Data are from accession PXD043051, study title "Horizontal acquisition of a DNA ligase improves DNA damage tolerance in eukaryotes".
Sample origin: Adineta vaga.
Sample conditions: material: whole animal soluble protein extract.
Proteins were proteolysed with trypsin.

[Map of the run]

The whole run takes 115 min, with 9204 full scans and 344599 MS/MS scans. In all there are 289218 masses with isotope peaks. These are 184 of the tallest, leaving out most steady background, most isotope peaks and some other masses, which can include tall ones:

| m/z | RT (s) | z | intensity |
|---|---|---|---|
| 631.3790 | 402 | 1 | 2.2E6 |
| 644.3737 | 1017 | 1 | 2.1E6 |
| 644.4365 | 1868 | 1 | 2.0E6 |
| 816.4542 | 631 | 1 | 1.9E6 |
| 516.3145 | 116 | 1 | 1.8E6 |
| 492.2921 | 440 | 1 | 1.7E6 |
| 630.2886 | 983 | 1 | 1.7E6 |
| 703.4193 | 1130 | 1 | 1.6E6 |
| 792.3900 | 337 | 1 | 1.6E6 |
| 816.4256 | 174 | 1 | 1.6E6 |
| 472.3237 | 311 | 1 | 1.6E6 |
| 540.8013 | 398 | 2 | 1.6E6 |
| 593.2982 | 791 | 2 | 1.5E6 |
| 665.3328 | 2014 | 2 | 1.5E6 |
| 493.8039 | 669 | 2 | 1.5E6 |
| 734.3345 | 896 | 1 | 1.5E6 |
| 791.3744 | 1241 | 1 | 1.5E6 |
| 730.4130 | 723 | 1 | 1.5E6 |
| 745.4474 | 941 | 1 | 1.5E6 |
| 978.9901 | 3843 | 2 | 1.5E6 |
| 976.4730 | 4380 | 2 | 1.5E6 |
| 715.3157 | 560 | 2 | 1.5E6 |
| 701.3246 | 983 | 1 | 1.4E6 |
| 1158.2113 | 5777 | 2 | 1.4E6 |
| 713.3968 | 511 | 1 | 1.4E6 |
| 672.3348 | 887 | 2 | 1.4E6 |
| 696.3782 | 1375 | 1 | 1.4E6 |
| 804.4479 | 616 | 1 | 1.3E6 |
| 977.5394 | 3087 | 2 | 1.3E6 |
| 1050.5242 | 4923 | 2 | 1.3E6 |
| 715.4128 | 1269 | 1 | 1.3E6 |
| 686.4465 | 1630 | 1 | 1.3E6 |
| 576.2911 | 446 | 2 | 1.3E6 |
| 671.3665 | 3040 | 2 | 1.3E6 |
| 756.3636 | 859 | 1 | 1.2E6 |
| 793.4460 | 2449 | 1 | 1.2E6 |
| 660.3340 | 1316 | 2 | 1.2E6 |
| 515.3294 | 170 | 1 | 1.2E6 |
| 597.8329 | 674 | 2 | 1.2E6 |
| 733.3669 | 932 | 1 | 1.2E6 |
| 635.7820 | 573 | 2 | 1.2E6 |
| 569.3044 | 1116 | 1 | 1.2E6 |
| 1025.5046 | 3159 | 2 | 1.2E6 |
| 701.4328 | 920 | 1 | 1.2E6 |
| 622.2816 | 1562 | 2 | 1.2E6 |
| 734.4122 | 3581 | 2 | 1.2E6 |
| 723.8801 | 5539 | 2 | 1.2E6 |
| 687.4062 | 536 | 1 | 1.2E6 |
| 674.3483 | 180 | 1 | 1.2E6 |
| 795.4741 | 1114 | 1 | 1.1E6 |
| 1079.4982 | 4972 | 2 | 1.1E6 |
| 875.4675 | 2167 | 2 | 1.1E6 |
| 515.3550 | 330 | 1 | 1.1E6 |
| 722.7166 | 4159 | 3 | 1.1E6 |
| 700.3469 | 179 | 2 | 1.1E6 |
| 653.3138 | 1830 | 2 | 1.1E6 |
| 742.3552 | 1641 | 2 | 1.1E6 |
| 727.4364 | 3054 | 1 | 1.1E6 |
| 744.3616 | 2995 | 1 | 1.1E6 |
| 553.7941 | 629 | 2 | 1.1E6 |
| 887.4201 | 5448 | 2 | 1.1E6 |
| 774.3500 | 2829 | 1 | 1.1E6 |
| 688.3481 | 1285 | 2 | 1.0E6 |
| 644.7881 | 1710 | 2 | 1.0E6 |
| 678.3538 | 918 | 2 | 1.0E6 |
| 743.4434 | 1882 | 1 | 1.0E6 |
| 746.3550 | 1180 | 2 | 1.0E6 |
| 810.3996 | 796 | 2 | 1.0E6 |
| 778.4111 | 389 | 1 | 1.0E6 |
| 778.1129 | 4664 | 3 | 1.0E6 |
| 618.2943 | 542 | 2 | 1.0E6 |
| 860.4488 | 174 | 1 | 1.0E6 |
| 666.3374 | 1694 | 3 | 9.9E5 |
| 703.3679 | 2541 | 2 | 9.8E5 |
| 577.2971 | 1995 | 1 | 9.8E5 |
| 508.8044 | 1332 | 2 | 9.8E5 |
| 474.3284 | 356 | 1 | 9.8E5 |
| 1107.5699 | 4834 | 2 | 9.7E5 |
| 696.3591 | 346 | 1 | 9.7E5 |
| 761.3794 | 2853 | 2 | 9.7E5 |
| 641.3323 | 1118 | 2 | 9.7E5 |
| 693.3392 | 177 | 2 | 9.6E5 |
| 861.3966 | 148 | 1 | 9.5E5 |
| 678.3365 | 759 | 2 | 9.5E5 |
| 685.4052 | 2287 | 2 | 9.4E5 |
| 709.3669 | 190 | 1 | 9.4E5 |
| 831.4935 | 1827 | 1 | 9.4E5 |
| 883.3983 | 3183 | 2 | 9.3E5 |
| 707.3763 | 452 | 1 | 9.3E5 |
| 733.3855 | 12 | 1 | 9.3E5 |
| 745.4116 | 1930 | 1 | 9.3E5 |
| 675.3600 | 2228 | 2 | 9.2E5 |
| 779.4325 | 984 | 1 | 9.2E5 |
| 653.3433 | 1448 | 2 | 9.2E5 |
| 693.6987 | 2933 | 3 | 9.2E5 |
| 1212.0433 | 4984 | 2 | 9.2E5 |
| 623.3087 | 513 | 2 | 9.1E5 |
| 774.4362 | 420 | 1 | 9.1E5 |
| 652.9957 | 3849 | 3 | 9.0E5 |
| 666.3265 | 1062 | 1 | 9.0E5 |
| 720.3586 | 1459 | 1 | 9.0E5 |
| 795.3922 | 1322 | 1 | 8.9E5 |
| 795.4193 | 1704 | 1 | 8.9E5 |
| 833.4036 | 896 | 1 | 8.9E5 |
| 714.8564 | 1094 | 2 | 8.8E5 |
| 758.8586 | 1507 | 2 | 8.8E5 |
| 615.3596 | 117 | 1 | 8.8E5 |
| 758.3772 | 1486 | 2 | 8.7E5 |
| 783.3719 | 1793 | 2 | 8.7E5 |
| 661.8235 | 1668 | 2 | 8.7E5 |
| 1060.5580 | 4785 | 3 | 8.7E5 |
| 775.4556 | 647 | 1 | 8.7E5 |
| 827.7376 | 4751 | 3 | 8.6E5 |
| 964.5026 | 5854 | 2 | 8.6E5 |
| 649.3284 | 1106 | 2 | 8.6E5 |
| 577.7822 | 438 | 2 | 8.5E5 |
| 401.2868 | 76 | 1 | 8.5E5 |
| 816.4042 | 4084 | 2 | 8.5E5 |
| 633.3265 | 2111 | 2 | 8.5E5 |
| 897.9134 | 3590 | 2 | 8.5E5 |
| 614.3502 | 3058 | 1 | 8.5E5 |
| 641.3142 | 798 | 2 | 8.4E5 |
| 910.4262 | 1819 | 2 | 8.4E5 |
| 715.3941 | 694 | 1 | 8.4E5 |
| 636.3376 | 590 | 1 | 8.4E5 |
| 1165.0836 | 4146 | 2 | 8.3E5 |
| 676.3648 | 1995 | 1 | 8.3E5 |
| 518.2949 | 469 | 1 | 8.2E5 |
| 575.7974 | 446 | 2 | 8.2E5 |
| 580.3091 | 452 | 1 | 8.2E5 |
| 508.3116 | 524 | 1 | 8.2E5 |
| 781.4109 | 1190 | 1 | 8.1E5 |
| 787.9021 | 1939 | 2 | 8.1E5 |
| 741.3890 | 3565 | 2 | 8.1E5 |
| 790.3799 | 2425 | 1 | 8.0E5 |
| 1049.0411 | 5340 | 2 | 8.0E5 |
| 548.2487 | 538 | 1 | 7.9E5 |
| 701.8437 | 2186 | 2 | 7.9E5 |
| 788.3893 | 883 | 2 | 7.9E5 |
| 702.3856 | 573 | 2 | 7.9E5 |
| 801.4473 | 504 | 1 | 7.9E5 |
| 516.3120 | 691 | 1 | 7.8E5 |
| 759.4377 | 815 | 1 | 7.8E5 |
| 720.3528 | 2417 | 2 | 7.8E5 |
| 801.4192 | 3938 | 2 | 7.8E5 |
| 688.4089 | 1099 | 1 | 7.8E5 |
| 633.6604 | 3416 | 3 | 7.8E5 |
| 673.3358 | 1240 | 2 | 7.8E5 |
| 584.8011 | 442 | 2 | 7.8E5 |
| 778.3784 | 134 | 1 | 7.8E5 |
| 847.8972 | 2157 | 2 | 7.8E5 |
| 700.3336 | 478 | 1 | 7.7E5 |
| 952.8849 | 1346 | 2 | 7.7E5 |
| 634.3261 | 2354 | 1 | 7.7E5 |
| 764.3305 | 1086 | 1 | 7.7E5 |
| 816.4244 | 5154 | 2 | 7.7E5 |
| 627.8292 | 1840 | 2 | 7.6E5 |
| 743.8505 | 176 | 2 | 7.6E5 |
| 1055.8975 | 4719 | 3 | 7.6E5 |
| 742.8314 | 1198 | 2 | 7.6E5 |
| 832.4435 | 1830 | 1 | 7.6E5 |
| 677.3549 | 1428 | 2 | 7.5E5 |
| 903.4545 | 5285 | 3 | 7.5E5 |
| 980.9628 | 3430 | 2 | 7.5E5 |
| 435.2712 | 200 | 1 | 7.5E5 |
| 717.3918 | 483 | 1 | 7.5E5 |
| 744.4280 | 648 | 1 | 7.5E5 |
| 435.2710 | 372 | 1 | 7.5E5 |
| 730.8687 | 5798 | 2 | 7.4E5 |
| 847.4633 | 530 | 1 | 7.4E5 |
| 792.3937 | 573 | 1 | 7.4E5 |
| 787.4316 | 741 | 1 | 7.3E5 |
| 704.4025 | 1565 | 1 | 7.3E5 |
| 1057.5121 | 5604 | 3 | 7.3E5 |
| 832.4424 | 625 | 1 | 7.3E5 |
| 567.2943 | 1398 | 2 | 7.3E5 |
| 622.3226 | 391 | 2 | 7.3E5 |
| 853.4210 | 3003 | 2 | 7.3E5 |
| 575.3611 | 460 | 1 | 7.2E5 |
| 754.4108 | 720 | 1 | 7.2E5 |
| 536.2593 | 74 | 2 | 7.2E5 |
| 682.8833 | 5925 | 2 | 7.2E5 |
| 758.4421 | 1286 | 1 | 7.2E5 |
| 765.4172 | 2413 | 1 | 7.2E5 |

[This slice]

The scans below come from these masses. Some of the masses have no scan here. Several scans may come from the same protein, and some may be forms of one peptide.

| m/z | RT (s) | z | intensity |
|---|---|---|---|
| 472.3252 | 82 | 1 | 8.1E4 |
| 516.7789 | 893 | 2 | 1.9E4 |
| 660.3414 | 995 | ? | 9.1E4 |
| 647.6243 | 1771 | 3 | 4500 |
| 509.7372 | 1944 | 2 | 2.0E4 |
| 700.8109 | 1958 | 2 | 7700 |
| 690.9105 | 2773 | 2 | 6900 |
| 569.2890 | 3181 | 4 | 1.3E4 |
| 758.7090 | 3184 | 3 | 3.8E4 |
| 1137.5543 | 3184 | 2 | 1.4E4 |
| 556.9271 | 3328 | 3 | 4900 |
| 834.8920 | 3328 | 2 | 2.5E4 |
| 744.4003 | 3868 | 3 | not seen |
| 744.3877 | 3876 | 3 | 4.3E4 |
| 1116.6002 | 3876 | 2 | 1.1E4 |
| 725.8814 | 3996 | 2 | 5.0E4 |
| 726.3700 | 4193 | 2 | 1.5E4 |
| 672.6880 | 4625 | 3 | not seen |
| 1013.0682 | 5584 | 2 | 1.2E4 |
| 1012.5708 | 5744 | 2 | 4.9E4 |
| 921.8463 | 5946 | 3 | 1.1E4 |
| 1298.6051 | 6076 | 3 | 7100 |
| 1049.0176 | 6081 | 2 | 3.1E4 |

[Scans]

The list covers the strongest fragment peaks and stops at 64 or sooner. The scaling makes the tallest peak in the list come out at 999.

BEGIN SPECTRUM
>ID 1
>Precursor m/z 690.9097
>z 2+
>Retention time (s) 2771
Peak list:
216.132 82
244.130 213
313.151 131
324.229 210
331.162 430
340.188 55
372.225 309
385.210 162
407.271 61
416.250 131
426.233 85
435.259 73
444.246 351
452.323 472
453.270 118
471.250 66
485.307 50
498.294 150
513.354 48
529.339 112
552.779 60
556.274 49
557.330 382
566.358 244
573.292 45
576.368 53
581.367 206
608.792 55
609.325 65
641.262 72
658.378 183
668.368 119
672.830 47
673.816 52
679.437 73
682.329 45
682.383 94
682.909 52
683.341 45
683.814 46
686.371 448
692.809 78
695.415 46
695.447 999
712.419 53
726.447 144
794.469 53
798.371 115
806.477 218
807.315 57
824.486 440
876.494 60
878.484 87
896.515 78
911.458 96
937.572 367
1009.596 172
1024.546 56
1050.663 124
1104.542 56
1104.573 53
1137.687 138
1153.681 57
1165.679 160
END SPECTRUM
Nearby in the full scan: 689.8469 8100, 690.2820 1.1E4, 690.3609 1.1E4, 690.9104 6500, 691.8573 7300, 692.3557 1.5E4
Potential peptides: {"SKDIIEPLLKPQ": "confident"}
From: valine--tRNA ligase (XAT740_LOCUS29893, A0A815EXD8, Adineta ricciae)
Peaks accounted for: y2 at 244.130; y3 at 372.225; y4 at 485.307; y6 at 695.447; y7 at 824.486; y8 at 937.572; y9 at 1050.663; y10 at 1165.679; b2 at 216.132; b3 at 331.162; b4 at 444.246; b5 at 557.330; b6 at 686.371; b8 at 896.515; b9 at 1009.596; b10 at 1137.687; y5-NH3 at 581.367; y7-H2O at 806.477; b3-H2O at 313.151; b4-H2O at 426.233; b6-H2O at 668.368; a4 at 416.250; a5 at 529.339; a6 at 658.378; internal-PLL at 324.229; internal-IEP at 340.188; internal-PLLK at 452.323; internal-IIEP at 453.270

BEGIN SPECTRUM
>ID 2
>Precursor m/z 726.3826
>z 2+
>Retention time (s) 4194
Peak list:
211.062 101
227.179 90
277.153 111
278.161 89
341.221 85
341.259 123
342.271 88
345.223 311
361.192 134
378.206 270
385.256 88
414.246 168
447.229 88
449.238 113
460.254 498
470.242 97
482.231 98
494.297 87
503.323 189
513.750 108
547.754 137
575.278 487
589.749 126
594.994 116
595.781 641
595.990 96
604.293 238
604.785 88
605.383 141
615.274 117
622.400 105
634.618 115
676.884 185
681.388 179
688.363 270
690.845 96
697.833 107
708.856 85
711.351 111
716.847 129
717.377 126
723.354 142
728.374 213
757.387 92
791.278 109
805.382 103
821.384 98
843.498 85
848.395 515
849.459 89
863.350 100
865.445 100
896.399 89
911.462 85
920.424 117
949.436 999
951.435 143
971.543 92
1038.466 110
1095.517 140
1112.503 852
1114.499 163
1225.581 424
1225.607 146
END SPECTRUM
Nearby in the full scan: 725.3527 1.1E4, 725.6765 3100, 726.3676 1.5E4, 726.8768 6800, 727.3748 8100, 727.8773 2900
Potential peptides: {"LILYTC(cam)LDN(deam)GLR": "confident"}
From: valine--tRNA ligase (XAT740_LOCUS29893, A0A815EXD8, Adineta ricciae)
Peaks accounted for: y3 at 345.223; y4 at 460.254; y5 at 575.278; y6 at 688.363; y7 at 848.395; y8 at 949.436; y9 at 1112.503; y10 at 1225.581; b2 at 227.179; b4 at 503.323; y9-H2O++ at 547.754; y10-H2O++ at 604.293; y10-NH3++ at 604.785; parent-H2O++ at 717.377; internal-LY at 277.153

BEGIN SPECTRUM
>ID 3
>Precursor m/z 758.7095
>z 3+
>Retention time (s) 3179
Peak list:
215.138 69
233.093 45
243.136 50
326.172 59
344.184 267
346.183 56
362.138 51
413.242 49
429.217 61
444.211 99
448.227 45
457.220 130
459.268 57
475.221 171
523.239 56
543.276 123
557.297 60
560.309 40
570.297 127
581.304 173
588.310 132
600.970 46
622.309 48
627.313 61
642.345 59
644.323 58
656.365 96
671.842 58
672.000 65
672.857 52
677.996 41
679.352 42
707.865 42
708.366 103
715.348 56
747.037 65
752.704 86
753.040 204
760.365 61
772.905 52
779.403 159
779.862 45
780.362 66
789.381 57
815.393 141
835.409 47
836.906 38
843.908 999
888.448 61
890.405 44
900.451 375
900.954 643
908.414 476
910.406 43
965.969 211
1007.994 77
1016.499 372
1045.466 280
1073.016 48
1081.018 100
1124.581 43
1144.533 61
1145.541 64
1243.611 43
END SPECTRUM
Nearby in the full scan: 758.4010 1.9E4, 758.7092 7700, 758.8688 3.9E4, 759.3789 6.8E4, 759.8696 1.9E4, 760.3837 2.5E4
Potential peptides: {"LETMLGDTAVVVHPDDDRYK": "confident"}
From: valine--tRNA ligase (XAT740_LOCUS29893, A0A815EXD8, Adineta ricciae)
Peaks accounted for: y4 at 581.304; y7 at 908.414; y8 at 1045.466; y8++ at 523.239; y9 at 1144.533; y10 at 1243.611; y10++ at 622.309; y11++ at 671.842; y14++ at 815.393; y15++ at 843.908; y16++ at 900.451; y17++ at 965.969; y18++ at 1016.499; y18+++ at 677.996; y19++ at 1081.018; b2 at 243.136; b3 at 344.184; b4 at 475.221; b5 at 588.310; b7 at 760.365; y7-H2O at 890.405; y15-NH3++ at 835.409; y18-NH3++ at 1007.994; b3-H2O at 326.172; b4-H2O at 457.220; b5-H2O at 570.297; b6-H2O at 627.313; a2 at 215.138; a5 at 560.309; parent-H2O+++ at 752.704; parent-NH3+++ at 753.040; internal-ETM at 362.138; y16++ 13C at 900.954; y9 13C at 1145.541

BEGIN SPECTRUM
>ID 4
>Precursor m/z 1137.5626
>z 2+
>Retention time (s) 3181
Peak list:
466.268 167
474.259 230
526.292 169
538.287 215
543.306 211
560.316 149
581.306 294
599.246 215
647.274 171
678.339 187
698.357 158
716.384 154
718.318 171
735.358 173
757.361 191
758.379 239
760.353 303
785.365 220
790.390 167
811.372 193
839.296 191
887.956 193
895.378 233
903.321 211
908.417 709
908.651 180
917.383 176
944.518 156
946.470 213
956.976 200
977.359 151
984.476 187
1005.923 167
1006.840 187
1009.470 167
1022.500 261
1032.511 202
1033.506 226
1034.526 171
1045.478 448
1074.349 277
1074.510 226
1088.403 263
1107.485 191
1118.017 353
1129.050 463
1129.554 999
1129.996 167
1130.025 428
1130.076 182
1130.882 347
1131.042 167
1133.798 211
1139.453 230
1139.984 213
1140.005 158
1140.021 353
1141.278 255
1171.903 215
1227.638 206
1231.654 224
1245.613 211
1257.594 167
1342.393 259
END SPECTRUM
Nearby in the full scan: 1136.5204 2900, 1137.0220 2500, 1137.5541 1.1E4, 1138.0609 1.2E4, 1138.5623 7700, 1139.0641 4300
Same neutral mass as scan 3, in a different charge state and at about the same time. Shared peaks include scan 3's b7, y4, y7 and y8.
Potential peptides: {"LETMLGDTAVVVHPDDDRYK": "fairly confident"}
From: valine--tRNA ligase (XAT740_LOCUS29893, A0A815EXD8, Adineta ricciae)
Peaks accounted for: y3 at 466.268; y4 at 581.306; y6 at 811.372; y7 at 908.417; y8 at 1045.478; b7 at 760.353; y12-H2O++ at 698.357; y17-H2O++ at 956.976; parent-NH3++ at 1129.050; parent-NH3++ 13C at 1129.554

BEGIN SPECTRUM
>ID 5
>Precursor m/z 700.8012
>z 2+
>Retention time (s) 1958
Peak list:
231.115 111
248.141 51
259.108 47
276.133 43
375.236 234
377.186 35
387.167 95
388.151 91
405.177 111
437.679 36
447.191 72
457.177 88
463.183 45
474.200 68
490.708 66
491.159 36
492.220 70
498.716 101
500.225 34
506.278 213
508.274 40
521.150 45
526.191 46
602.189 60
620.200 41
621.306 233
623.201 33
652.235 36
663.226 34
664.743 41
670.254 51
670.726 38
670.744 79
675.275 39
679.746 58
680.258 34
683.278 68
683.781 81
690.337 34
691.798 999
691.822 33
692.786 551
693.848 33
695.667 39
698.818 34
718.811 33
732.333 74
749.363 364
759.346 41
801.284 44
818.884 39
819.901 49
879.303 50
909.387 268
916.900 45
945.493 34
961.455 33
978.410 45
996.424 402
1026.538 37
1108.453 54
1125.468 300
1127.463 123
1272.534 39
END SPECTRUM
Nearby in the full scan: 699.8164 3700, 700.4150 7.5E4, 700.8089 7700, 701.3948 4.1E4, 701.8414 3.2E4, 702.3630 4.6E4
Potential peptides: {"QFESC(cam)QDMISR": "confident"}
From: Mediator of RNA polymerase II transcription subunit 9 (MED9, A0A814YMD8, Adineta steineri)
Peaks accounted for: y3 at 375.236; y4 at 506.278; y5 at 621.306; y6 at 749.363; y7 at 909.387; y8 at 996.424; y8++ at 498.716; y9 at 1125.468; y10 at 1272.534; b2 at 276.133; b3 at 405.177; b5 at 652.235; y6-NH3 at 732.333; y8-H2O at 978.410; y9-NH3 at 1108.453; b2-NH3 at 259.108; b3-H2O at 387.167; b3-NH3 at 388.151; b4-H2O at 474.200; a2 at 248.141; a3 at 377.186; parent-H2O++ at 691.798; internal-DMIS at 447.191; internal-SC(cam)QD at 491.159

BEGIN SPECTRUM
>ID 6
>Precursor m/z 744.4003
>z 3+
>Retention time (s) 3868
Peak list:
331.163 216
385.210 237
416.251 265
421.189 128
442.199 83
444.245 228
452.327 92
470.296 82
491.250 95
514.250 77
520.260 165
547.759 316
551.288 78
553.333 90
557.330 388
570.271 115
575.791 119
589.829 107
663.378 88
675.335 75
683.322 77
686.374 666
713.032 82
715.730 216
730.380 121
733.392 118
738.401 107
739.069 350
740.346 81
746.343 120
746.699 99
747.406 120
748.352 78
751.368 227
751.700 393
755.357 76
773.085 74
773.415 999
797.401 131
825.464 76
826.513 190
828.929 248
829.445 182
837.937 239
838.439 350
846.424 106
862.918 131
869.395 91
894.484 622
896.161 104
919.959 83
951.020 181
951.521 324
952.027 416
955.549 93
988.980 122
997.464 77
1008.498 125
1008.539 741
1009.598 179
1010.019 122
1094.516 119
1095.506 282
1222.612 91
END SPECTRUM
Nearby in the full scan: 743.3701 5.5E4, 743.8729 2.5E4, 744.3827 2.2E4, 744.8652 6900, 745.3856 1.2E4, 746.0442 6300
Compared with scan 1, the neutral mass is about 850.37 Da heavier. The peaks in common include that scan's b3, b4, b5, b6 and b9. Moved by the same mass: that scan's y2 to 1094.516 (y8 here), y3 to 1222.612 (y9 here).
Potential peptides: {"SKDIIEPLLKPQWYVNC(cam)K": "confident"}
From: valine--tRNA ligase (XAT740_LOCUS29893, A0A815EXD8, Adineta ricciae)
Peaks accounted for: y3 at 421.189; y4 at 520.260; y5 at 683.322; y6 at 869.395; y7 at 997.464; y8 at 1094.516; y8++ at 547.759; y9 at 1222.612; y12++ at 773.415; y13++ at 837.937; y14++ at 894.484; y15++ at 951.020; y16++ at 1008.539; b3 at 331.163; b4 at 444.245; b5 at 557.330; b6 at 686.374; b9 at 1009.598; y13-H2O++ at 828.929; a4 at 416.251; parent-H2O+++ at 738.401; internal-PLLK at 452.327; internal-KDII at 470.296; y13++ 13C at 838.439; y15++ 13C at 951.521; y15++ 13C2 at 952.027

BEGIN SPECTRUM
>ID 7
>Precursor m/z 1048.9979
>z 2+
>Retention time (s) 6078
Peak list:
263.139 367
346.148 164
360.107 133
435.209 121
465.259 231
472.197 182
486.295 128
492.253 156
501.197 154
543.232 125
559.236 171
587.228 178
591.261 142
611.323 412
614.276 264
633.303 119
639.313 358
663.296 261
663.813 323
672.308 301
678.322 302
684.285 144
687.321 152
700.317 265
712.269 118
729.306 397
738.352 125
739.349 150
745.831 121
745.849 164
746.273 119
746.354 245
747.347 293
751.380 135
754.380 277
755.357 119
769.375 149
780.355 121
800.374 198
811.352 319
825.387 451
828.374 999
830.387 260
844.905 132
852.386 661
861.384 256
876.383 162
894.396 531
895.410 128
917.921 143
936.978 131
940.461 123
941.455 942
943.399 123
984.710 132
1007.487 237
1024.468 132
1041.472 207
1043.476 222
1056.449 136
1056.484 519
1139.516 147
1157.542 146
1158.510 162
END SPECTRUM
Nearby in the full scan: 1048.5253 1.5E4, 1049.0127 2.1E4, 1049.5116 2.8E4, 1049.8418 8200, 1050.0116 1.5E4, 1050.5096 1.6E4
Potential peptides: {"LQQDEDVLDTWFSSGLFP": "fairly confident"}
From: valine--tRNA ligase (XAT740_LOCUS29893, A0A815EXD8, Adineta ricciae)
Peaks accounted for: y2 at 263.139; y7 at 754.380; y8 at 940.461; b5 at 614.276; b6 at 729.306; b7 at 828.374; b8 at 941.455; b9 at 1056.484; b10 at 1157.542; b6-NH3 at 712.269; b7-NH3 at 811.352; b10-H2O at 1139.516; a7 at 800.374; internal-DED at 360.107; internal-QQDE at 501.197

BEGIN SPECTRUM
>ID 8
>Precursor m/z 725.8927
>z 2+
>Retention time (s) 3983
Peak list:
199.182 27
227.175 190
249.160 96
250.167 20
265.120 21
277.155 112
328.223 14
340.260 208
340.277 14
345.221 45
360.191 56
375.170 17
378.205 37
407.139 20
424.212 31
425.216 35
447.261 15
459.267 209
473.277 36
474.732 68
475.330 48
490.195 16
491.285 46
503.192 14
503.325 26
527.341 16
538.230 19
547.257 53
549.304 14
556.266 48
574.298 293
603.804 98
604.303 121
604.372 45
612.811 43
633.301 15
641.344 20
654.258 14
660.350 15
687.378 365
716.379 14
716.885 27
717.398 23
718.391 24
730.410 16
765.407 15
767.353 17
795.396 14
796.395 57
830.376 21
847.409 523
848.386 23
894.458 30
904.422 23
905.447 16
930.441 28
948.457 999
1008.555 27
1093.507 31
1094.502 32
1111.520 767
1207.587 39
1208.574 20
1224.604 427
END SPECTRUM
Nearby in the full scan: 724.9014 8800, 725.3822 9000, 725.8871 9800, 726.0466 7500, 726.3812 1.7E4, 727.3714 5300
Against scan 2, this peptide measures about 0.98 Da lighter. Shared peaks include that scan's b2, b4 and y3. Moved by the same mass: that scan's y4 to 459.267, y5 to 574.298, y6 to 687.378, y7 to 847.409, y8 to 948.457.
Potential peptides: {"LILYTC(cam)LDNGLR": "confident"}
From: valine--tRNA ligase (XAT740_LOCUS29893, A0A815EXD8, Adineta ricciae)
Peaks accounted for: y3 at 345.221; y4 at 459.267; y5 at 574.298; y6 at 687.378; y7 at 847.409; y7++ at 424.212; y8 at 948.457; y8++ at 474.732; y9 at 1111.520; y9++ at 556.266; y10 at 1224.604; y10++ at 612.811; b2 at 227.175; b3 at 340.260; b4 at 503.325; b5 at 604.372; y7-NH3 at 830.376; y8-H2O at 930.441; y9-H2O at 1093.507; y9-NH3 at 1094.502; y9-H2O++ at 547.257; y10-NH3 at 1207.587; y10-H2O++ at 603.804; y11-H2O++ at 660.350; a2 at 199.182; a4 at 475.330; parent-H2O++ at 716.885; internal-LY-CO at 249.160; internal-YT at 265.120; internal-LY at 277.155; internal-LYT-H2O at 360.191; internal-TC(cam)L at 375.170; internal-LYT at 378.205; internal-TC(cam)LD at 490.195; internal-ILYT at 491.285; internal-C(cam)LDN at 503.192; internal-LYTC(cam) at 538.230; y10-H2O++ 13C at 604.303

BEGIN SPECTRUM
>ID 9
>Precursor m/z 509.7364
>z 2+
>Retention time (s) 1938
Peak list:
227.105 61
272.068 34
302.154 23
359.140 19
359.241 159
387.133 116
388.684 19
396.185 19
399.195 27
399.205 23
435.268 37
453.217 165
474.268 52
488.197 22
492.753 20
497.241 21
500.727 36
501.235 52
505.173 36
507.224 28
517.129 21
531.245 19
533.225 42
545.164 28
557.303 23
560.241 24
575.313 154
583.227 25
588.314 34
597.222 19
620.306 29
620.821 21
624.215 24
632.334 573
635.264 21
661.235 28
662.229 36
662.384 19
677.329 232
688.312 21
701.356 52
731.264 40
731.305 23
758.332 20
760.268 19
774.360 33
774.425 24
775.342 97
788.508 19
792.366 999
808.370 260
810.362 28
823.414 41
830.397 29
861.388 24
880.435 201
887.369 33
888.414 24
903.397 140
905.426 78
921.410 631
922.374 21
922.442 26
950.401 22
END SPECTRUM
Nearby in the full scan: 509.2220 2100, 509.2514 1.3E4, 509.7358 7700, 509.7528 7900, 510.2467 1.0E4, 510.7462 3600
Potential peptides: {"PEC(cam)GTDALR": "confident"}
From: valine--tRNA ligase (XAT740_LOCUS29893, A0A815EXD8, Adineta ricciae)
Peaks accounted for: y3 at 359.241; y4 at 474.268; y5 at 575.313; y6 at 632.334; y7 at 792.366; y8 at 921.410; b2 at 227.105; b3 at 387.133; b7 at 731.264; y5-H2O at 557.303; y7-H2O at 774.360; y7-NH3 at 775.342; y8-H2O at 903.397; a3 at 359.140; parent-H2O++ at 500.727

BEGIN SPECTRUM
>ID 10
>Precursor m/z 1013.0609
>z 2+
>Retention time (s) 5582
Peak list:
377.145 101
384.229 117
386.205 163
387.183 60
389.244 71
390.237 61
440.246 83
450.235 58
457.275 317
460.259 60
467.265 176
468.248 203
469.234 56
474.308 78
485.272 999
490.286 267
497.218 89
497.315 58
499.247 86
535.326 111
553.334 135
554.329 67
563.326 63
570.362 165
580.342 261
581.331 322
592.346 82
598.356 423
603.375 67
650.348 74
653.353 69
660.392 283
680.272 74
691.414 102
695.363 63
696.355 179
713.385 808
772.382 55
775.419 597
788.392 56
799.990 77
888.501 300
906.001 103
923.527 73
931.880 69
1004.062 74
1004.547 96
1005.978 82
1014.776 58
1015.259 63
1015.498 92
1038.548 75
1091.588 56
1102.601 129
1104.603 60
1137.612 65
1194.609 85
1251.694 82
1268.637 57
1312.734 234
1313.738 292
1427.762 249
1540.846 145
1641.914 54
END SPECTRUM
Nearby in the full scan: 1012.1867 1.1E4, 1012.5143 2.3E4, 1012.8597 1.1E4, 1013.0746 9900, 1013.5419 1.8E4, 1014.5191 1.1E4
Potential peptides: {"TLGNVIDPLDVIN(deam)GITLEK": "confident"}
From: valine--tRNA ligase (XAT740_LOCUS29893, A0A815EXD8, Adineta ricciae)
Peaks accounted for: y3 at 389.244; y4 at 490.286; y5 at 603.375; y6 at 660.392; y7 at 775.419; y8 at 888.501; y10 at 1102.601; y12 at 1312.734; y13 at 1427.762; y14 at 1540.846; y17++ at 906.001; b4 at 386.205; b5 at 485.272; b6 at 598.356; b7 at 713.385; b9 at 923.527; b10 at 1038.548; b11 at 1137.612; b5-H2O at 467.265; b5-NH3 at 468.248; b6-H2O at 580.342; b6-NH3 at 581.331; b7-H2O at 695.363; b7-NH3 at 696.355; a5 at 457.275; a6 at 570.362; parent-H2O++ at 1004.062; parent-NH3++ at 1004.547; internal-PLDVIN(deam) at 653.353; y12 13C at 1313.738

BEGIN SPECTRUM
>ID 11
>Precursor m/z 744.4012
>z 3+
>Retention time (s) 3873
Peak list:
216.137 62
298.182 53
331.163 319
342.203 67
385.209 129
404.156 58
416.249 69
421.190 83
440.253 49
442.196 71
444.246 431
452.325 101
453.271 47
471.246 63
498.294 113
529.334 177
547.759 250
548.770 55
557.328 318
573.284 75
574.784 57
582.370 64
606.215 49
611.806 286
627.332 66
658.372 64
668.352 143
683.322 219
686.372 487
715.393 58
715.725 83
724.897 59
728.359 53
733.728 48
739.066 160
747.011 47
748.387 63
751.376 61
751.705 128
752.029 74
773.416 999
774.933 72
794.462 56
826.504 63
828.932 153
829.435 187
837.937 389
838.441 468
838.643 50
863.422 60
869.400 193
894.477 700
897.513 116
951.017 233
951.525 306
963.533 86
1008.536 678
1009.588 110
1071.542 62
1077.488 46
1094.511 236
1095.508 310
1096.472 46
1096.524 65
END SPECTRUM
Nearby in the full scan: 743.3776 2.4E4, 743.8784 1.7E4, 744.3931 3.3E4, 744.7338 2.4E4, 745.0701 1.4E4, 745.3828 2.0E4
Same precursor as scan 6 and at about the same time. The peaks in common include scan 6's y6, y8, y8++, y12++, y13++, y14++, y15++ and y16++.
Potential peptides: {"SKDIIEPLLKPQWYVNC(cam)K": "confident"}
From: valine--tRNA ligase (XAT740_LOCUS29893, A0A815EXD8, Adineta ricciae)
Peaks accounted for: y3 at 421.190; y5 at 683.322; y6 at 869.400; y8 at 1094.511; y8++ at 547.759; y9++ at 611.806; y10++ at 668.352; y11++ at 724.897; y12++ at 773.416; y13++ at 837.937; y14++ at 894.477; y15++ at 951.017; y16++ at 1008.536; y17+++ at 715.393; b2 at 216.137; b3 at 331.163; b4 at 444.246; b5 at 557.328; b6 at 686.372; b9 at 1009.588; b13++ at 774.933; y3-NH3 at 404.156; y8-NH3 at 1077.488; y13-H2O++ at 828.932; y13-NH3++ at 829.435; b8-NH3++ at 440.253; b15-NH3++ at 897.513; a4 at 416.249; a5 at 529.334; internal-DII at 342.203; internal-PLLK at 452.325; internal-IIEP at 453.271; internal-DIIE at 471.246; y17+++ 13C at 715.725; y13++ 13C at 838.441; y15++ 13C at 951.525; y8 13C at 1095.508

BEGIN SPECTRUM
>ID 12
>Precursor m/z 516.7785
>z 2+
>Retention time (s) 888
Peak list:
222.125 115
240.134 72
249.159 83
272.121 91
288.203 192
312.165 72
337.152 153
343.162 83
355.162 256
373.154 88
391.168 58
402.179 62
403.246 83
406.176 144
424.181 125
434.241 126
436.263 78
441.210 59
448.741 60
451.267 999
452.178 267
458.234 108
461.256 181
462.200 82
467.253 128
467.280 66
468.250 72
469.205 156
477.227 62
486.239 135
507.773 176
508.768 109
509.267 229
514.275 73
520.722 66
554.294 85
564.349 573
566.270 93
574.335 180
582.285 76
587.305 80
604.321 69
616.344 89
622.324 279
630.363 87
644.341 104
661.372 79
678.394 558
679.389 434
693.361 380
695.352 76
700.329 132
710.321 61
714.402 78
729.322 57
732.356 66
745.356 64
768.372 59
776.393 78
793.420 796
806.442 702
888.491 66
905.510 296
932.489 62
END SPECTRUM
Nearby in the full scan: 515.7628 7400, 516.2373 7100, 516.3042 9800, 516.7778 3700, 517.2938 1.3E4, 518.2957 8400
Potential peptides: {"(pyro)-QKDNLYIR": "confident"}
From: valine--tRNA ligase (XAT740_LOCUS29893, A0A815EXD8, Adineta ricciae)
Peaks accounted for: y2 at 288.203; y3 at 451.267; y4 at 564.349; y5 at 678.394; y6 at 793.420; y7++ at 461.256; b2 at 240.134; b3 at 355.162; b4 at 469.205; b5 at 582.285; b6 at 745.356; y3-NH3 at 434.241; y5-NH3 at 661.372; y6-NH3 at 776.393; b2-H2O at 222.125; b3-H2O at 337.152; b4-NH3 at 452.178; a4 at 441.210; a5 at 554.294; parent-H2O++ at 507.773; internal-DNL at 343.162

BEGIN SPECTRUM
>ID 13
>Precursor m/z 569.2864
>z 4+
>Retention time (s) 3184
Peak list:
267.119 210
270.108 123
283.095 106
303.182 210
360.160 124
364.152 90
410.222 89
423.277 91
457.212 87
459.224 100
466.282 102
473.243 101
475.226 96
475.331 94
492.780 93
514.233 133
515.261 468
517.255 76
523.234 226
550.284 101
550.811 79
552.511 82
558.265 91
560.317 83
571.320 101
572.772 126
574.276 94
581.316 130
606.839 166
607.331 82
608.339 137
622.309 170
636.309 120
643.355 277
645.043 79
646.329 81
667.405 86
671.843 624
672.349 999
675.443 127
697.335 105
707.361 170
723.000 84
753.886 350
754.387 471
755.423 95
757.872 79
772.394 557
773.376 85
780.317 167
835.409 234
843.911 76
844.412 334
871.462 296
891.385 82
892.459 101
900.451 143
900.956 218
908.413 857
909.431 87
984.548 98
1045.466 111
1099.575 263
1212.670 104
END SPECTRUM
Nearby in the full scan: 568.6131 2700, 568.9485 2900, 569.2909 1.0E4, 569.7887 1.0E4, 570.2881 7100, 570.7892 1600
The same neutral mass as scan 3, at another charge and at about the same time. Recurring here: scan 3's b4, y7, y8, y8++, y10++, y11++, y15++ and y16++.
Potential peptides: {"LETMLGDTAVVVHPDDDRYK": "confident"}
From: valine--tRNA ligase (XAT740_LOCUS29893, A0A815EXD8, Adineta ricciae)
Peaks accounted for: y3 at 466.282; y7 at 908.413; y8 at 1045.466; y8++ at 523.234; y9++ at 572.772; y10++ at 622.309; y11++ at 671.843; y12++ at 707.361; y13++ at 757.872; y15++ at 843.911; y16++ at 900.451; b4 at 475.226; y7-NH3 at 891.385; y8-H2O++ at 514.233; y15-NH3++ at 835.409; b4-H2O at 457.212; y11++ 13C at 672.349; y16++ 13C at 900.956

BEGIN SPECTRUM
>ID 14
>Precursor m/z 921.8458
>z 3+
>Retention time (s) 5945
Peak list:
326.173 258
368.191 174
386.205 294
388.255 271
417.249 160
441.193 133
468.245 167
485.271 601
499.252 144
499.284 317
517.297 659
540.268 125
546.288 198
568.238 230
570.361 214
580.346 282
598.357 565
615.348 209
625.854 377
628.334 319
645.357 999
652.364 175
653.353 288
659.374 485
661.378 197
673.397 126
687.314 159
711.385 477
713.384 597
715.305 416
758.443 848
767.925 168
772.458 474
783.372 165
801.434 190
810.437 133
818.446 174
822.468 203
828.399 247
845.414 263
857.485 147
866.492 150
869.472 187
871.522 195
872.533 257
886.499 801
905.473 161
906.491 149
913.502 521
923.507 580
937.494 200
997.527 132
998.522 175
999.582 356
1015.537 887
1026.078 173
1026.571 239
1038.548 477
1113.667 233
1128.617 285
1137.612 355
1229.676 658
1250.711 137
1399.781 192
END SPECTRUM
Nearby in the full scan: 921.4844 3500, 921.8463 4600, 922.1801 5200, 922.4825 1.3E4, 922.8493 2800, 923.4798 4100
Compared with scan 10, this peptide measures about 738.41 Da heavier. Shared peaks include that scan's b4, b5, b6, b7, b9, b10 and b11.
Potential peptides: {"TLGNVIDPLDVINGITLEKLQEQLK": "fairly confident"}
From: valine--tRNA ligase (XAT740_LOCUS29893, A0A815EXD8, Adineta ricciae)
Peaks accounted for: y3 at 388.255; y4 at 517.297; y5 at 645.357; y6 at 758.443; y10++ at 615.348; y18++ at 1026.078; b4 at 386.205; b5 at 485.271; b6 at 598.357; b7 at 713.384; b8 at 810.437; b9 at 923.507; b10 at 1038.548; b11 at 1137.612; b12 at 1250.711; y4-H2O at 499.284; y5-NH3 at 628.334; b4-H2O at 368.191; b5-NH3 at 468.245; b6-H2O at 580.346; b9-NH3 at 906.491; a6 at 570.361; internal-IDP at 326.173; internal-LQEQ at 499.252; internal-PLDVIN at 652.364; y18++ 13C at 1026.571
Probably mixed in: QLDNNFIQVLLEELR, charge 2, m/z 922.51; its peaks: y3 at 417.249; y4 at 546.288; y5 at 659.374; y6 at 772.458; b7 at 845.414; y7 at 871.522; y8 at 999.582

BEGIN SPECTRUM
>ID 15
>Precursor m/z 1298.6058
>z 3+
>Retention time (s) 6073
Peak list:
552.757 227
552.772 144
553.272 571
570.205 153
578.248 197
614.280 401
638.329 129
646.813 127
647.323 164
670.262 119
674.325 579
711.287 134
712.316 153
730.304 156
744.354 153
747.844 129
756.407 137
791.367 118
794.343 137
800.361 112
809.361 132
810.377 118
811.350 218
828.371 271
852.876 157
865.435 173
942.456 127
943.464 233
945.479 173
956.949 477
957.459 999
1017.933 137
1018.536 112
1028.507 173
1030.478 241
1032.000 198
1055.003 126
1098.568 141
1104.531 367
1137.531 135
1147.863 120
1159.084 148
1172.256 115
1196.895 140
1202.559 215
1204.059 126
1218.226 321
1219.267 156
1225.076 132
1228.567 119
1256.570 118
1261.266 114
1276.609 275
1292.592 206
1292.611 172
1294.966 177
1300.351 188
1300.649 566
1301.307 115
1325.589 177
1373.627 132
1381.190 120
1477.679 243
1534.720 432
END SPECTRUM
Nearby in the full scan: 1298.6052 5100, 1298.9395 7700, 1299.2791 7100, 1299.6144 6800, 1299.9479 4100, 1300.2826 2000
Potential peptides: {"LQQDEDVLDTWFSSGLFPFSSFGWPMETDDLKR": "fairly confident"}
From: valine--tRNA ligase (XAT740_LOCUS29893, A0A815EXD8, Adineta ricciae)
Peaks accounted for: y9 at 1104.531; y9++ at 552.772; y11++ at 674.325; y12++ at 747.844; y13++ at 791.367; y16++ at 956.949; y17++ at 1030.478; y21++ at 1202.559; y31+++ at 1218.226; b5 at 614.280; b7 at 828.371; y12-NH3 at 1477.679; b6-H2O at 711.287; b7-H2O at 810.377; b7-NH3 at 811.350; b11-H2O at 1325.589; parent-H2O+++ at 1292.611; y16++ 13C at 957.459

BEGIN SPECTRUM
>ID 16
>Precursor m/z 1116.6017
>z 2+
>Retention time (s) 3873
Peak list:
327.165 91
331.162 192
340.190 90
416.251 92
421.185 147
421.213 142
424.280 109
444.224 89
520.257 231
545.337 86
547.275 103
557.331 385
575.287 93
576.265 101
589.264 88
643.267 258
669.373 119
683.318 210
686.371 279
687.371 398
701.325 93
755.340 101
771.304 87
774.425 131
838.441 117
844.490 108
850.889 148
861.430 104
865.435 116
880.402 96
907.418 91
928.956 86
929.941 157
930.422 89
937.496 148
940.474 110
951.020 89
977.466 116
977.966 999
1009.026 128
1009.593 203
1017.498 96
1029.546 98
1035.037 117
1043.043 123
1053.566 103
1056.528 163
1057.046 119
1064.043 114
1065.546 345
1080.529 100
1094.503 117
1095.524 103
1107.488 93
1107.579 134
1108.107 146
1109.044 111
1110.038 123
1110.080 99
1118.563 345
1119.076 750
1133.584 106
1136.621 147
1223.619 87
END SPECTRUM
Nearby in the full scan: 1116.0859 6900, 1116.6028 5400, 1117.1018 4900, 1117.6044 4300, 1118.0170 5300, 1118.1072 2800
Potential peptides: {"SKDIIEPLLKPQWYVNC(cam)K selected as M+1": "confident"}
From: valine--tRNA ligase (XAT740_LOCUS29893, A0A815EXD8, Adineta ricciae)
Peaks accounted for: y3 at 421.185; y4 at 520.257; y5 at 683.318; y8 at 1094.503; y15++ at 951.020; b3 at 331.162; b5 at 557.331; b6 at 686.371; b9 at 1009.593; b17++ at 1043.043; parent-NH3++ at 1107.579; b6 13C at 687.371

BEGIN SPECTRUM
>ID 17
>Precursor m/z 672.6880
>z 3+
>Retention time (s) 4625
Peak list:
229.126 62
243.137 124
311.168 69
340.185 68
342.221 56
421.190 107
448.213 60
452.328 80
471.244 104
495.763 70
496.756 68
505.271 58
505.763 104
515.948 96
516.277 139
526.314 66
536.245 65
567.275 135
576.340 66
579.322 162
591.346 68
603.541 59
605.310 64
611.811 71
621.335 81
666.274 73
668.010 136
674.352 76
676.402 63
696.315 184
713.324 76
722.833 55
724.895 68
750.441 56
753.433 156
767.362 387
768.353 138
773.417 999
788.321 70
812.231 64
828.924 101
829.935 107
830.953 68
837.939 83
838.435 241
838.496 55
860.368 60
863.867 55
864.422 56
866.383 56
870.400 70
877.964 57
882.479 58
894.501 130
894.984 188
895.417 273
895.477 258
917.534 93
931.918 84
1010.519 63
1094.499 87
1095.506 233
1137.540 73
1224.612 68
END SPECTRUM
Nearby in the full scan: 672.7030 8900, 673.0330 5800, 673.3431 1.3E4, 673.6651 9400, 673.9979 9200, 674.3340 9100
Relative to scan 6, the neutral mass is about 215.14 Da lighter. Shared peaks include scan 6's y3, y8, y12++ and y13++. Moved by the same mass: scan 6's b6 to 471.244 (b4 here).
Potential peptides: {"DIIEPLLKPQWYVNC(cam)K": "fairly confident"}
From: valine--tRNA ligase (XAT740_LOCUS29893, A0A815EXD8, Adineta ricciae)
Peaks accounted for: y3 at 421.190; y8 at 1094.499; y9++ at 611.811; y11++ at 724.895; y12++ at 773.417; y13++ at 837.939; b4 at 471.244; y13-H2O++ at 828.924; internal-IEP at 340.185

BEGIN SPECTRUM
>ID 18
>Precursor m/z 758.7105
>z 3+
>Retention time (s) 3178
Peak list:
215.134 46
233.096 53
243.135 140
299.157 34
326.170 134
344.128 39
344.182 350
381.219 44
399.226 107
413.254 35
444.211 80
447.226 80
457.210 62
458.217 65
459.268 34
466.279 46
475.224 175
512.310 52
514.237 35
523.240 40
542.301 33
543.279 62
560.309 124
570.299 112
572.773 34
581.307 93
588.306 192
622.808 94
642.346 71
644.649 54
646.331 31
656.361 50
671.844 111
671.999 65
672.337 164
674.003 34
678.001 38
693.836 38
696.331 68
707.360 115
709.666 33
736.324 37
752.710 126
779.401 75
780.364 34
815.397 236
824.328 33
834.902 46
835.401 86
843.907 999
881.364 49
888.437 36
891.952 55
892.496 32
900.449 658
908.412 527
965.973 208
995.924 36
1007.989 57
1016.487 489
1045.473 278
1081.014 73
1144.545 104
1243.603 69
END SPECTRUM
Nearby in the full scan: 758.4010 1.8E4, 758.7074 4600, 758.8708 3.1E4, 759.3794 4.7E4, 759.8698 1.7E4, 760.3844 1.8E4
Same neutral mass as scan 4, in a different charge state and at about the same time. Shared peaks include scan 4's y3, y4, y7 and y8.
Potential peptides: {"LETMLGDTAVVVHPDDDRYK": "confident"}
From: valine--tRNA ligase (XAT740_LOCUS29893, A0A815EXD8, Adineta ricciae)
Peaks accounted for: y3 at 466.279; y4 at 581.307; y5 at 696.331; y7 at 908.412; y8 at 1045.473; y8++ at 523.240; y9 at 1144.545; y9++ at 572.773; y10 at 1243.603; y11++ at 671.844; y12++ at 707.360; y14++ at 815.397; y15++ at 843.907; y16++ at 900.449; y17++ at 965.973; y18++ at 1016.487; y18+++ at 678.001; y19++ at 1081.014; b2 at 243.135; b3 at 344.182; b4 at 475.224; b5 at 588.306; y8-H2O++ at 514.237; y15-H2O++ at 834.902; y15-NH3++ at 835.401; y18-NH3++ at 1007.989; b3-H2O at 326.170; b4-H2O at 457.210; b5-H2O at 570.299; a4 at 447.226; a5 at 560.309; parent-H2O+++ at 752.710; internal-TM at 233.096

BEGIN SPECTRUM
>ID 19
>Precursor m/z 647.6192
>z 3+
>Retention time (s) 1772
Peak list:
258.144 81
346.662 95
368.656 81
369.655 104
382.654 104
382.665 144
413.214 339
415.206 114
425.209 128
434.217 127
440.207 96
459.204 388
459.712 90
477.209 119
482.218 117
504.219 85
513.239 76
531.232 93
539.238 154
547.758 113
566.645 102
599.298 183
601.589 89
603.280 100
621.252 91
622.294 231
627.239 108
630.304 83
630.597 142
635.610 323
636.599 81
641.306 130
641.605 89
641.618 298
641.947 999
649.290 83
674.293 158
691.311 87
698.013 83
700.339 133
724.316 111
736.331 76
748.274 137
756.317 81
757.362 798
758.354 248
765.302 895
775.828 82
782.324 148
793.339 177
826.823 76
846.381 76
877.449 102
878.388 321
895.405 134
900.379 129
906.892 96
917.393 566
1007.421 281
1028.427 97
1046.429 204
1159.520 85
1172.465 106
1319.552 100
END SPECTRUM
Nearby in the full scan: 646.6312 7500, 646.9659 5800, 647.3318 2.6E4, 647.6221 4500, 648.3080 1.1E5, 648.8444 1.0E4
Potential peptides: {"QDLHQC(cam)LEC(cam)GTWHEK": "confident"}
From: Uncharacterized protein (EDS130_LOCUS4636, A0A816AF76, Adineta ricciae)
Peaks accounted for: y3 at 413.214; y4 at 599.298; y5 at 700.339; y6 at 757.362; y7 at 917.393; y7++ at 459.204; y8 at 1046.429; y9 at 1159.520; y10 at 1319.552; y14++ at 906.892; b5 at 622.294; b6 at 782.324; b7 at 895.405; b10++ at 621.252; y2-H2O at 258.144; y8-H2O at 1028.427; b4-NH3 at 477.209; b6-NH3 at 765.302; b6-H2O++ at 382.665; b7-NH3 at 878.388; b8-NH3 at 1007.421; b8-NH3++ at 504.219; parent-H2O+++ at 641.618; parent-NH3+++ at 641.947; internal-LHQC(cam) at 539.238

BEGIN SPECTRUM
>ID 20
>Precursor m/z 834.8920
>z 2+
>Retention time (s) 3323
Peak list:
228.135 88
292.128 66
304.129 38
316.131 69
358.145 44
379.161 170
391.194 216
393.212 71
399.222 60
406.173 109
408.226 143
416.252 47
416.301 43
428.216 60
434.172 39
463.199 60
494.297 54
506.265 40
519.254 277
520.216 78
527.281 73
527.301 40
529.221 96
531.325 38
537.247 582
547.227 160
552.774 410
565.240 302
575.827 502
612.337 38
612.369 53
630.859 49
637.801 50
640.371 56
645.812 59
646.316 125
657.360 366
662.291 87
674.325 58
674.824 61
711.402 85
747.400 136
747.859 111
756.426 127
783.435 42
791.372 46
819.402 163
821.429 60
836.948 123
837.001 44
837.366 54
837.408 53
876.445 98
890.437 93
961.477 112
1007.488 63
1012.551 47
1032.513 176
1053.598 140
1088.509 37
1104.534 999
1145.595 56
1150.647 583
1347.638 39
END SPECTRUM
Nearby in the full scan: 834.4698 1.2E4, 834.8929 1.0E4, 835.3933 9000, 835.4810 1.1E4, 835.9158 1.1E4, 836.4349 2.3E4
Compared with scan 15, the neutral mass is about 2225.03 Da lighter. Shared peaks include that scan's y9, y9++, y11++, y12++ and y13++.
Potential peptides: {"SSFGWPMETDDLKR": "confident"}
From: valine--tRNA ligase (XAT740_LOCUS29893, A0A815EXD8, Adineta ricciae)
Peaks accounted for: y3 at 416.301; y4 at 531.325; y6 at 747.400; y7 at 876.445; y8 at 1007.488; y9 at 1104.534; y9++ at 552.774; y10++ at 645.812; y11 at 1347.638; y11++ at 674.325; y12++ at 747.859; y13++ at 791.372; b4 at 379.161; b5 at 565.240; b6 at 662.291; b3-H2O at 304.129; b5-H2O at 547.227; a5 at 537.247; internal-SFG at 292.128; internal-PME at 358.145; y11++ 13C at 674.824

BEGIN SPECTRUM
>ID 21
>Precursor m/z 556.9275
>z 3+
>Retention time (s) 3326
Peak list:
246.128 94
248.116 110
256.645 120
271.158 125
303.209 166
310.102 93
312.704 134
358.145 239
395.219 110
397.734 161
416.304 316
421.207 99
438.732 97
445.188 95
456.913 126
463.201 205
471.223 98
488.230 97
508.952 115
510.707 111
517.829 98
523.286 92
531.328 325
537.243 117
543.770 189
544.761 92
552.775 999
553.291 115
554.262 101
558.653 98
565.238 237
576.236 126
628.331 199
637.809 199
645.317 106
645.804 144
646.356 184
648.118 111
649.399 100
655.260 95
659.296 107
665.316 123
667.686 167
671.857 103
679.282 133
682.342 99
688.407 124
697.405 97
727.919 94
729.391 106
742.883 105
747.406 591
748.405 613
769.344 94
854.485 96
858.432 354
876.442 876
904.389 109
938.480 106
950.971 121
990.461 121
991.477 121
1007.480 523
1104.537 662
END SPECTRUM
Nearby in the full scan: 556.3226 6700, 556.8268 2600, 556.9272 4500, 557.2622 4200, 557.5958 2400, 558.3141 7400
Same neutral mass as scan 20, at another charge and at about the same time. Shared peaks include scan 20's y3, y4, y6, y7, y8, y9, y9++ and y10++.
Potential peptides: {"SSFGWPMETDDLKR": "confident"}
From: valine--tRNA ligase (XAT740_LOCUS29893, A0A815EXD8, Adineta ricciae)
Peaks accounted for: y2 at 303.209; y3 at 416.304; y4 at 531.328; y5 at 646.356; y6 at 747.406; y7 at 876.442; y7++ at 438.732; y8 at 1007.480; y9 at 1104.537; y9++ at 552.775; y10++ at 645.804; b5 at 565.238; y5-H2O at 628.331; y6-H2O at 729.391; y7-H2O at 858.432; y8-NH3 at 990.461; y9-H2O++ at 543.770; y11-H2O++ at 665.316; a5 at 537.243; internal-PME at 358.145; internal-FGWP at 488.230

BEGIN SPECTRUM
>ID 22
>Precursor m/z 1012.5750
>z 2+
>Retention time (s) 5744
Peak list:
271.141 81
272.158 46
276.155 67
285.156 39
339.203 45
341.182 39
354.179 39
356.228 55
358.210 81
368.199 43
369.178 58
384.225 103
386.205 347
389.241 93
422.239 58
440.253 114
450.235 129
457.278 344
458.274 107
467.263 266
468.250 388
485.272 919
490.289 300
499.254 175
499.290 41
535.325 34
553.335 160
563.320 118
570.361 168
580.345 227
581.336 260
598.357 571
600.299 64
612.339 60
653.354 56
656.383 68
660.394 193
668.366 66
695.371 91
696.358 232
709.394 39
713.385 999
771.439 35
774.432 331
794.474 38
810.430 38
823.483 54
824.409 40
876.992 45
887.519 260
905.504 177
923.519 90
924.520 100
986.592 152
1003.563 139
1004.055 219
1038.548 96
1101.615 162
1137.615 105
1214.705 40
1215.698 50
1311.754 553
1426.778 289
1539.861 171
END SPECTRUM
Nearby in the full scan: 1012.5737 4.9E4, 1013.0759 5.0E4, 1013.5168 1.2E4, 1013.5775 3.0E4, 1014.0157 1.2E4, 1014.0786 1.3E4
Against scan 10, the neutral mass is about 0.97 Da lighter. Shared peaks include scan 10's b6, b7, b9, b10, b11, y3, y4 and y6. Shifted by that mass: scan 10's y7 to 774.432, y8 to 887.519, y10 to 1101.615, y12 to 1311.754, y13 to 1426.778.
Potential peptides: {"TLGNVIDPLDVINGITLEK": "confident"}
From: valine--tRNA ligase (XAT740_LOCUS29893, A0A815EXD8, Adineta ricciae)
Peaks accounted for: y2 at 276.155; y3 at 389.241; y4 at 490.289; y6 at 660.394; y7 at 774.432; y8 at 887.519; y9 at 986.592; y10 at 1101.615; y11 at 1214.705; y12 at 1311.754; y12++ at 656.383; y13 at 1426.778; y14 at 1539.861; y16++ at 876.992; y17++ at 905.504; b3 at 272.158; b4 at 386.205; b5 at 485.272; b6 at 598.357; b7 at 713.385; b8 at 810.430; b9 at 923.519; b10 at 1038.548; b11 at 1137.615; b4-NH3 at 369.178; b5-H2O at 467.263; b5-NH3 at 468.250; b6-H2O at 580.345; b6-NH3 at 581.336; b7-H2O at 695.371; b7-NH3 at 696.358; a4 at 358.210; a5 at 457.278; a6 at 570.361; parent-H2O++ at 1003.563; parent-NH3++ at 1004.055; internal-GNV at 271.141; internal-LGN at 285.156; internal-LGNV at 384.225; b9 13C at 924.520; y11 13C at 1215.698

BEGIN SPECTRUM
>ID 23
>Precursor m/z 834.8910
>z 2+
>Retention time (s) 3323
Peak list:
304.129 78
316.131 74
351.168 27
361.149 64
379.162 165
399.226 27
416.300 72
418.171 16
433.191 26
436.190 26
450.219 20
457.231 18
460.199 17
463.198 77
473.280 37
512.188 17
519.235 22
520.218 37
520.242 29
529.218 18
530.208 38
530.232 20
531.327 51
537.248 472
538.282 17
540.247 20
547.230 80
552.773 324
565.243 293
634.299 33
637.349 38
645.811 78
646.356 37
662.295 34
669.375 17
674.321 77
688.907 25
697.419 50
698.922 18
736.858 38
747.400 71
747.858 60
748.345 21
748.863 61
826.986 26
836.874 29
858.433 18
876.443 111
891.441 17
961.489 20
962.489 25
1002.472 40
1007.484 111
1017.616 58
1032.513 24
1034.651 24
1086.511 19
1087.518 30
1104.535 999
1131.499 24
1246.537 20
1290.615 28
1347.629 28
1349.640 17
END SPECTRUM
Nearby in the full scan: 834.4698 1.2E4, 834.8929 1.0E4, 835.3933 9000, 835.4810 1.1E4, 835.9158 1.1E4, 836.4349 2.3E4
Same precursor as scan 20 and at about the same time. Recurring here: that scan's y7, y8, y9, y9++, y10++, y11, y11++ and y12++.
Potential peptides: {"SSFGWPMETDDLKR": "confident"}
From: valine--tRNA ligase (XAT740_LOCUS29893, A0A815EXD8, Adineta ricciae)
Peaks accounted for: y3 at 416.300; y4 at 531.327; y5 at 646.356; y6 at 747.400; y7 at 876.443; y8 at 1007.484; y9 at 1104.535; y9++ at 552.773; y10 at 1290.615; y10++ at 645.811; y11 at 1347.629; y11++ at 674.321; y12++ at 747.858; b4 at 379.162; b5 at 565.243; b6 at 662.295; y7-H2O at 858.433; y9-NH3 at 1087.518; b3-H2O at 304.129; b4-H2O at 361.149; b5-H2O at 547.230; a4 at 351.168; a5 at 537.248; a6 at 634.299

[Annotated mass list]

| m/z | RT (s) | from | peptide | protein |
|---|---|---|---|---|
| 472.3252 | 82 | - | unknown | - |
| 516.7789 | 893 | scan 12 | (pyro)-QKDNLYIR | valine--tRNA ligase (A0A815EXD8) |
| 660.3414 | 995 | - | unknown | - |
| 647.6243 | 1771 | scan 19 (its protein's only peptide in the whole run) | QDLHQC(cam)LEC(cam)GTWHEK | Uncharacterized protein (A0A816AF76) (rests on one peptide) |
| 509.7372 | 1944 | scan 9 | PEC(cam)GTDALR | valine--tRNA ligase (A0A815EXD8) |
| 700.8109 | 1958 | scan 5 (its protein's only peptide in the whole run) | QFESC(cam)QDMISR | MED9 (rests on one peptide) |
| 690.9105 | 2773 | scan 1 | SKDIIEPLLKPQ | valine--tRNA ligase (A0A815EXD8) |
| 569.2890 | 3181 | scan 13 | LETMLGDTAVVVHPDDDRYK | valine--tRNA ligase (A0A815EXD8) |
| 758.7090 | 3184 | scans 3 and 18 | LETMLGDTAVVVHPDDDRYK | valine--tRNA ligase (A0A815EXD8) |
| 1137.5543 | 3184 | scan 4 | LETMLGDTAVVVHPDDDRYK | valine--tRNA ligase (A0A815EXD8) |
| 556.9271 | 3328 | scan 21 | SSFGWPMETDDLKR | valine--tRNA ligase (A0A815EXD8) |
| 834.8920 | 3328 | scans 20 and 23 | SSFGWPMETDDLKR | valine--tRNA ligase (A0A815EXD8) |
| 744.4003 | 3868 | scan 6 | SKDIIEPLLKPQWYVNC(cam)K | valine--tRNA ligase (A0A815EXD8) |
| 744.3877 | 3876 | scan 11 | SKDIIEPLLKPQWYVNC(cam)K | valine--tRNA ligase (A0A815EXD8) |
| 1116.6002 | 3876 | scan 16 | SKDIIEPLLKPQWYVNC(cam)K selected as M+1 | valine--tRNA ligase (A0A815EXD8) |
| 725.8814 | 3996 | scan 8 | LILYTC(cam)LDNGLR | valine--tRNA ligase (A0A815EXD8) |
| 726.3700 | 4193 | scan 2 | LILYTC(cam)LDN(deam)GLR | valine--tRNA ligase (A0A815EXD8) |
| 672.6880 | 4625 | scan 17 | DIIEPLLKPQWYVNC(cam)K | valine--tRNA ligase (A0A815EXD8) |
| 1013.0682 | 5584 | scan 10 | TLGNVIDPLDVIN(deam)GITLEK | valine--tRNA ligase (A0A815EXD8) |
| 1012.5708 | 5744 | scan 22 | TLGNVIDPLDVINGITLEK | valine--tRNA ligase (A0A815EXD8) |
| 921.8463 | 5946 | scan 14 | TLGNVIDPLDVINGITLEKLQEQLK | valine--tRNA ligase (A0A815EXD8) |
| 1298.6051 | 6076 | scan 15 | LQQDEDVLDTWFSSGLFPFSSFGWPMETDDLKR | valine--tRNA ligase (A0A815EXD8) |
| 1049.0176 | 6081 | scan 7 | LQQDEDVLDTWFSSGLFP | valine--tRNA ligase (A0A815EXD8) |

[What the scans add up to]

- Scans 1, 2, 3, 4, 6, 7, 8, 9, 10, 11, 12, 13, 14, 15, 16, 17, 18, 20, 21, 22 and 23: 12 peptides of valine--tRNA ligase (XAT740_LOCUS29893, A0A815EXD8, Adineta ricciae). These scans cover residues 345-364, 473-490, 585-617, 671-695, 720-728, 859-870 and 946-953 of its 1008 residues.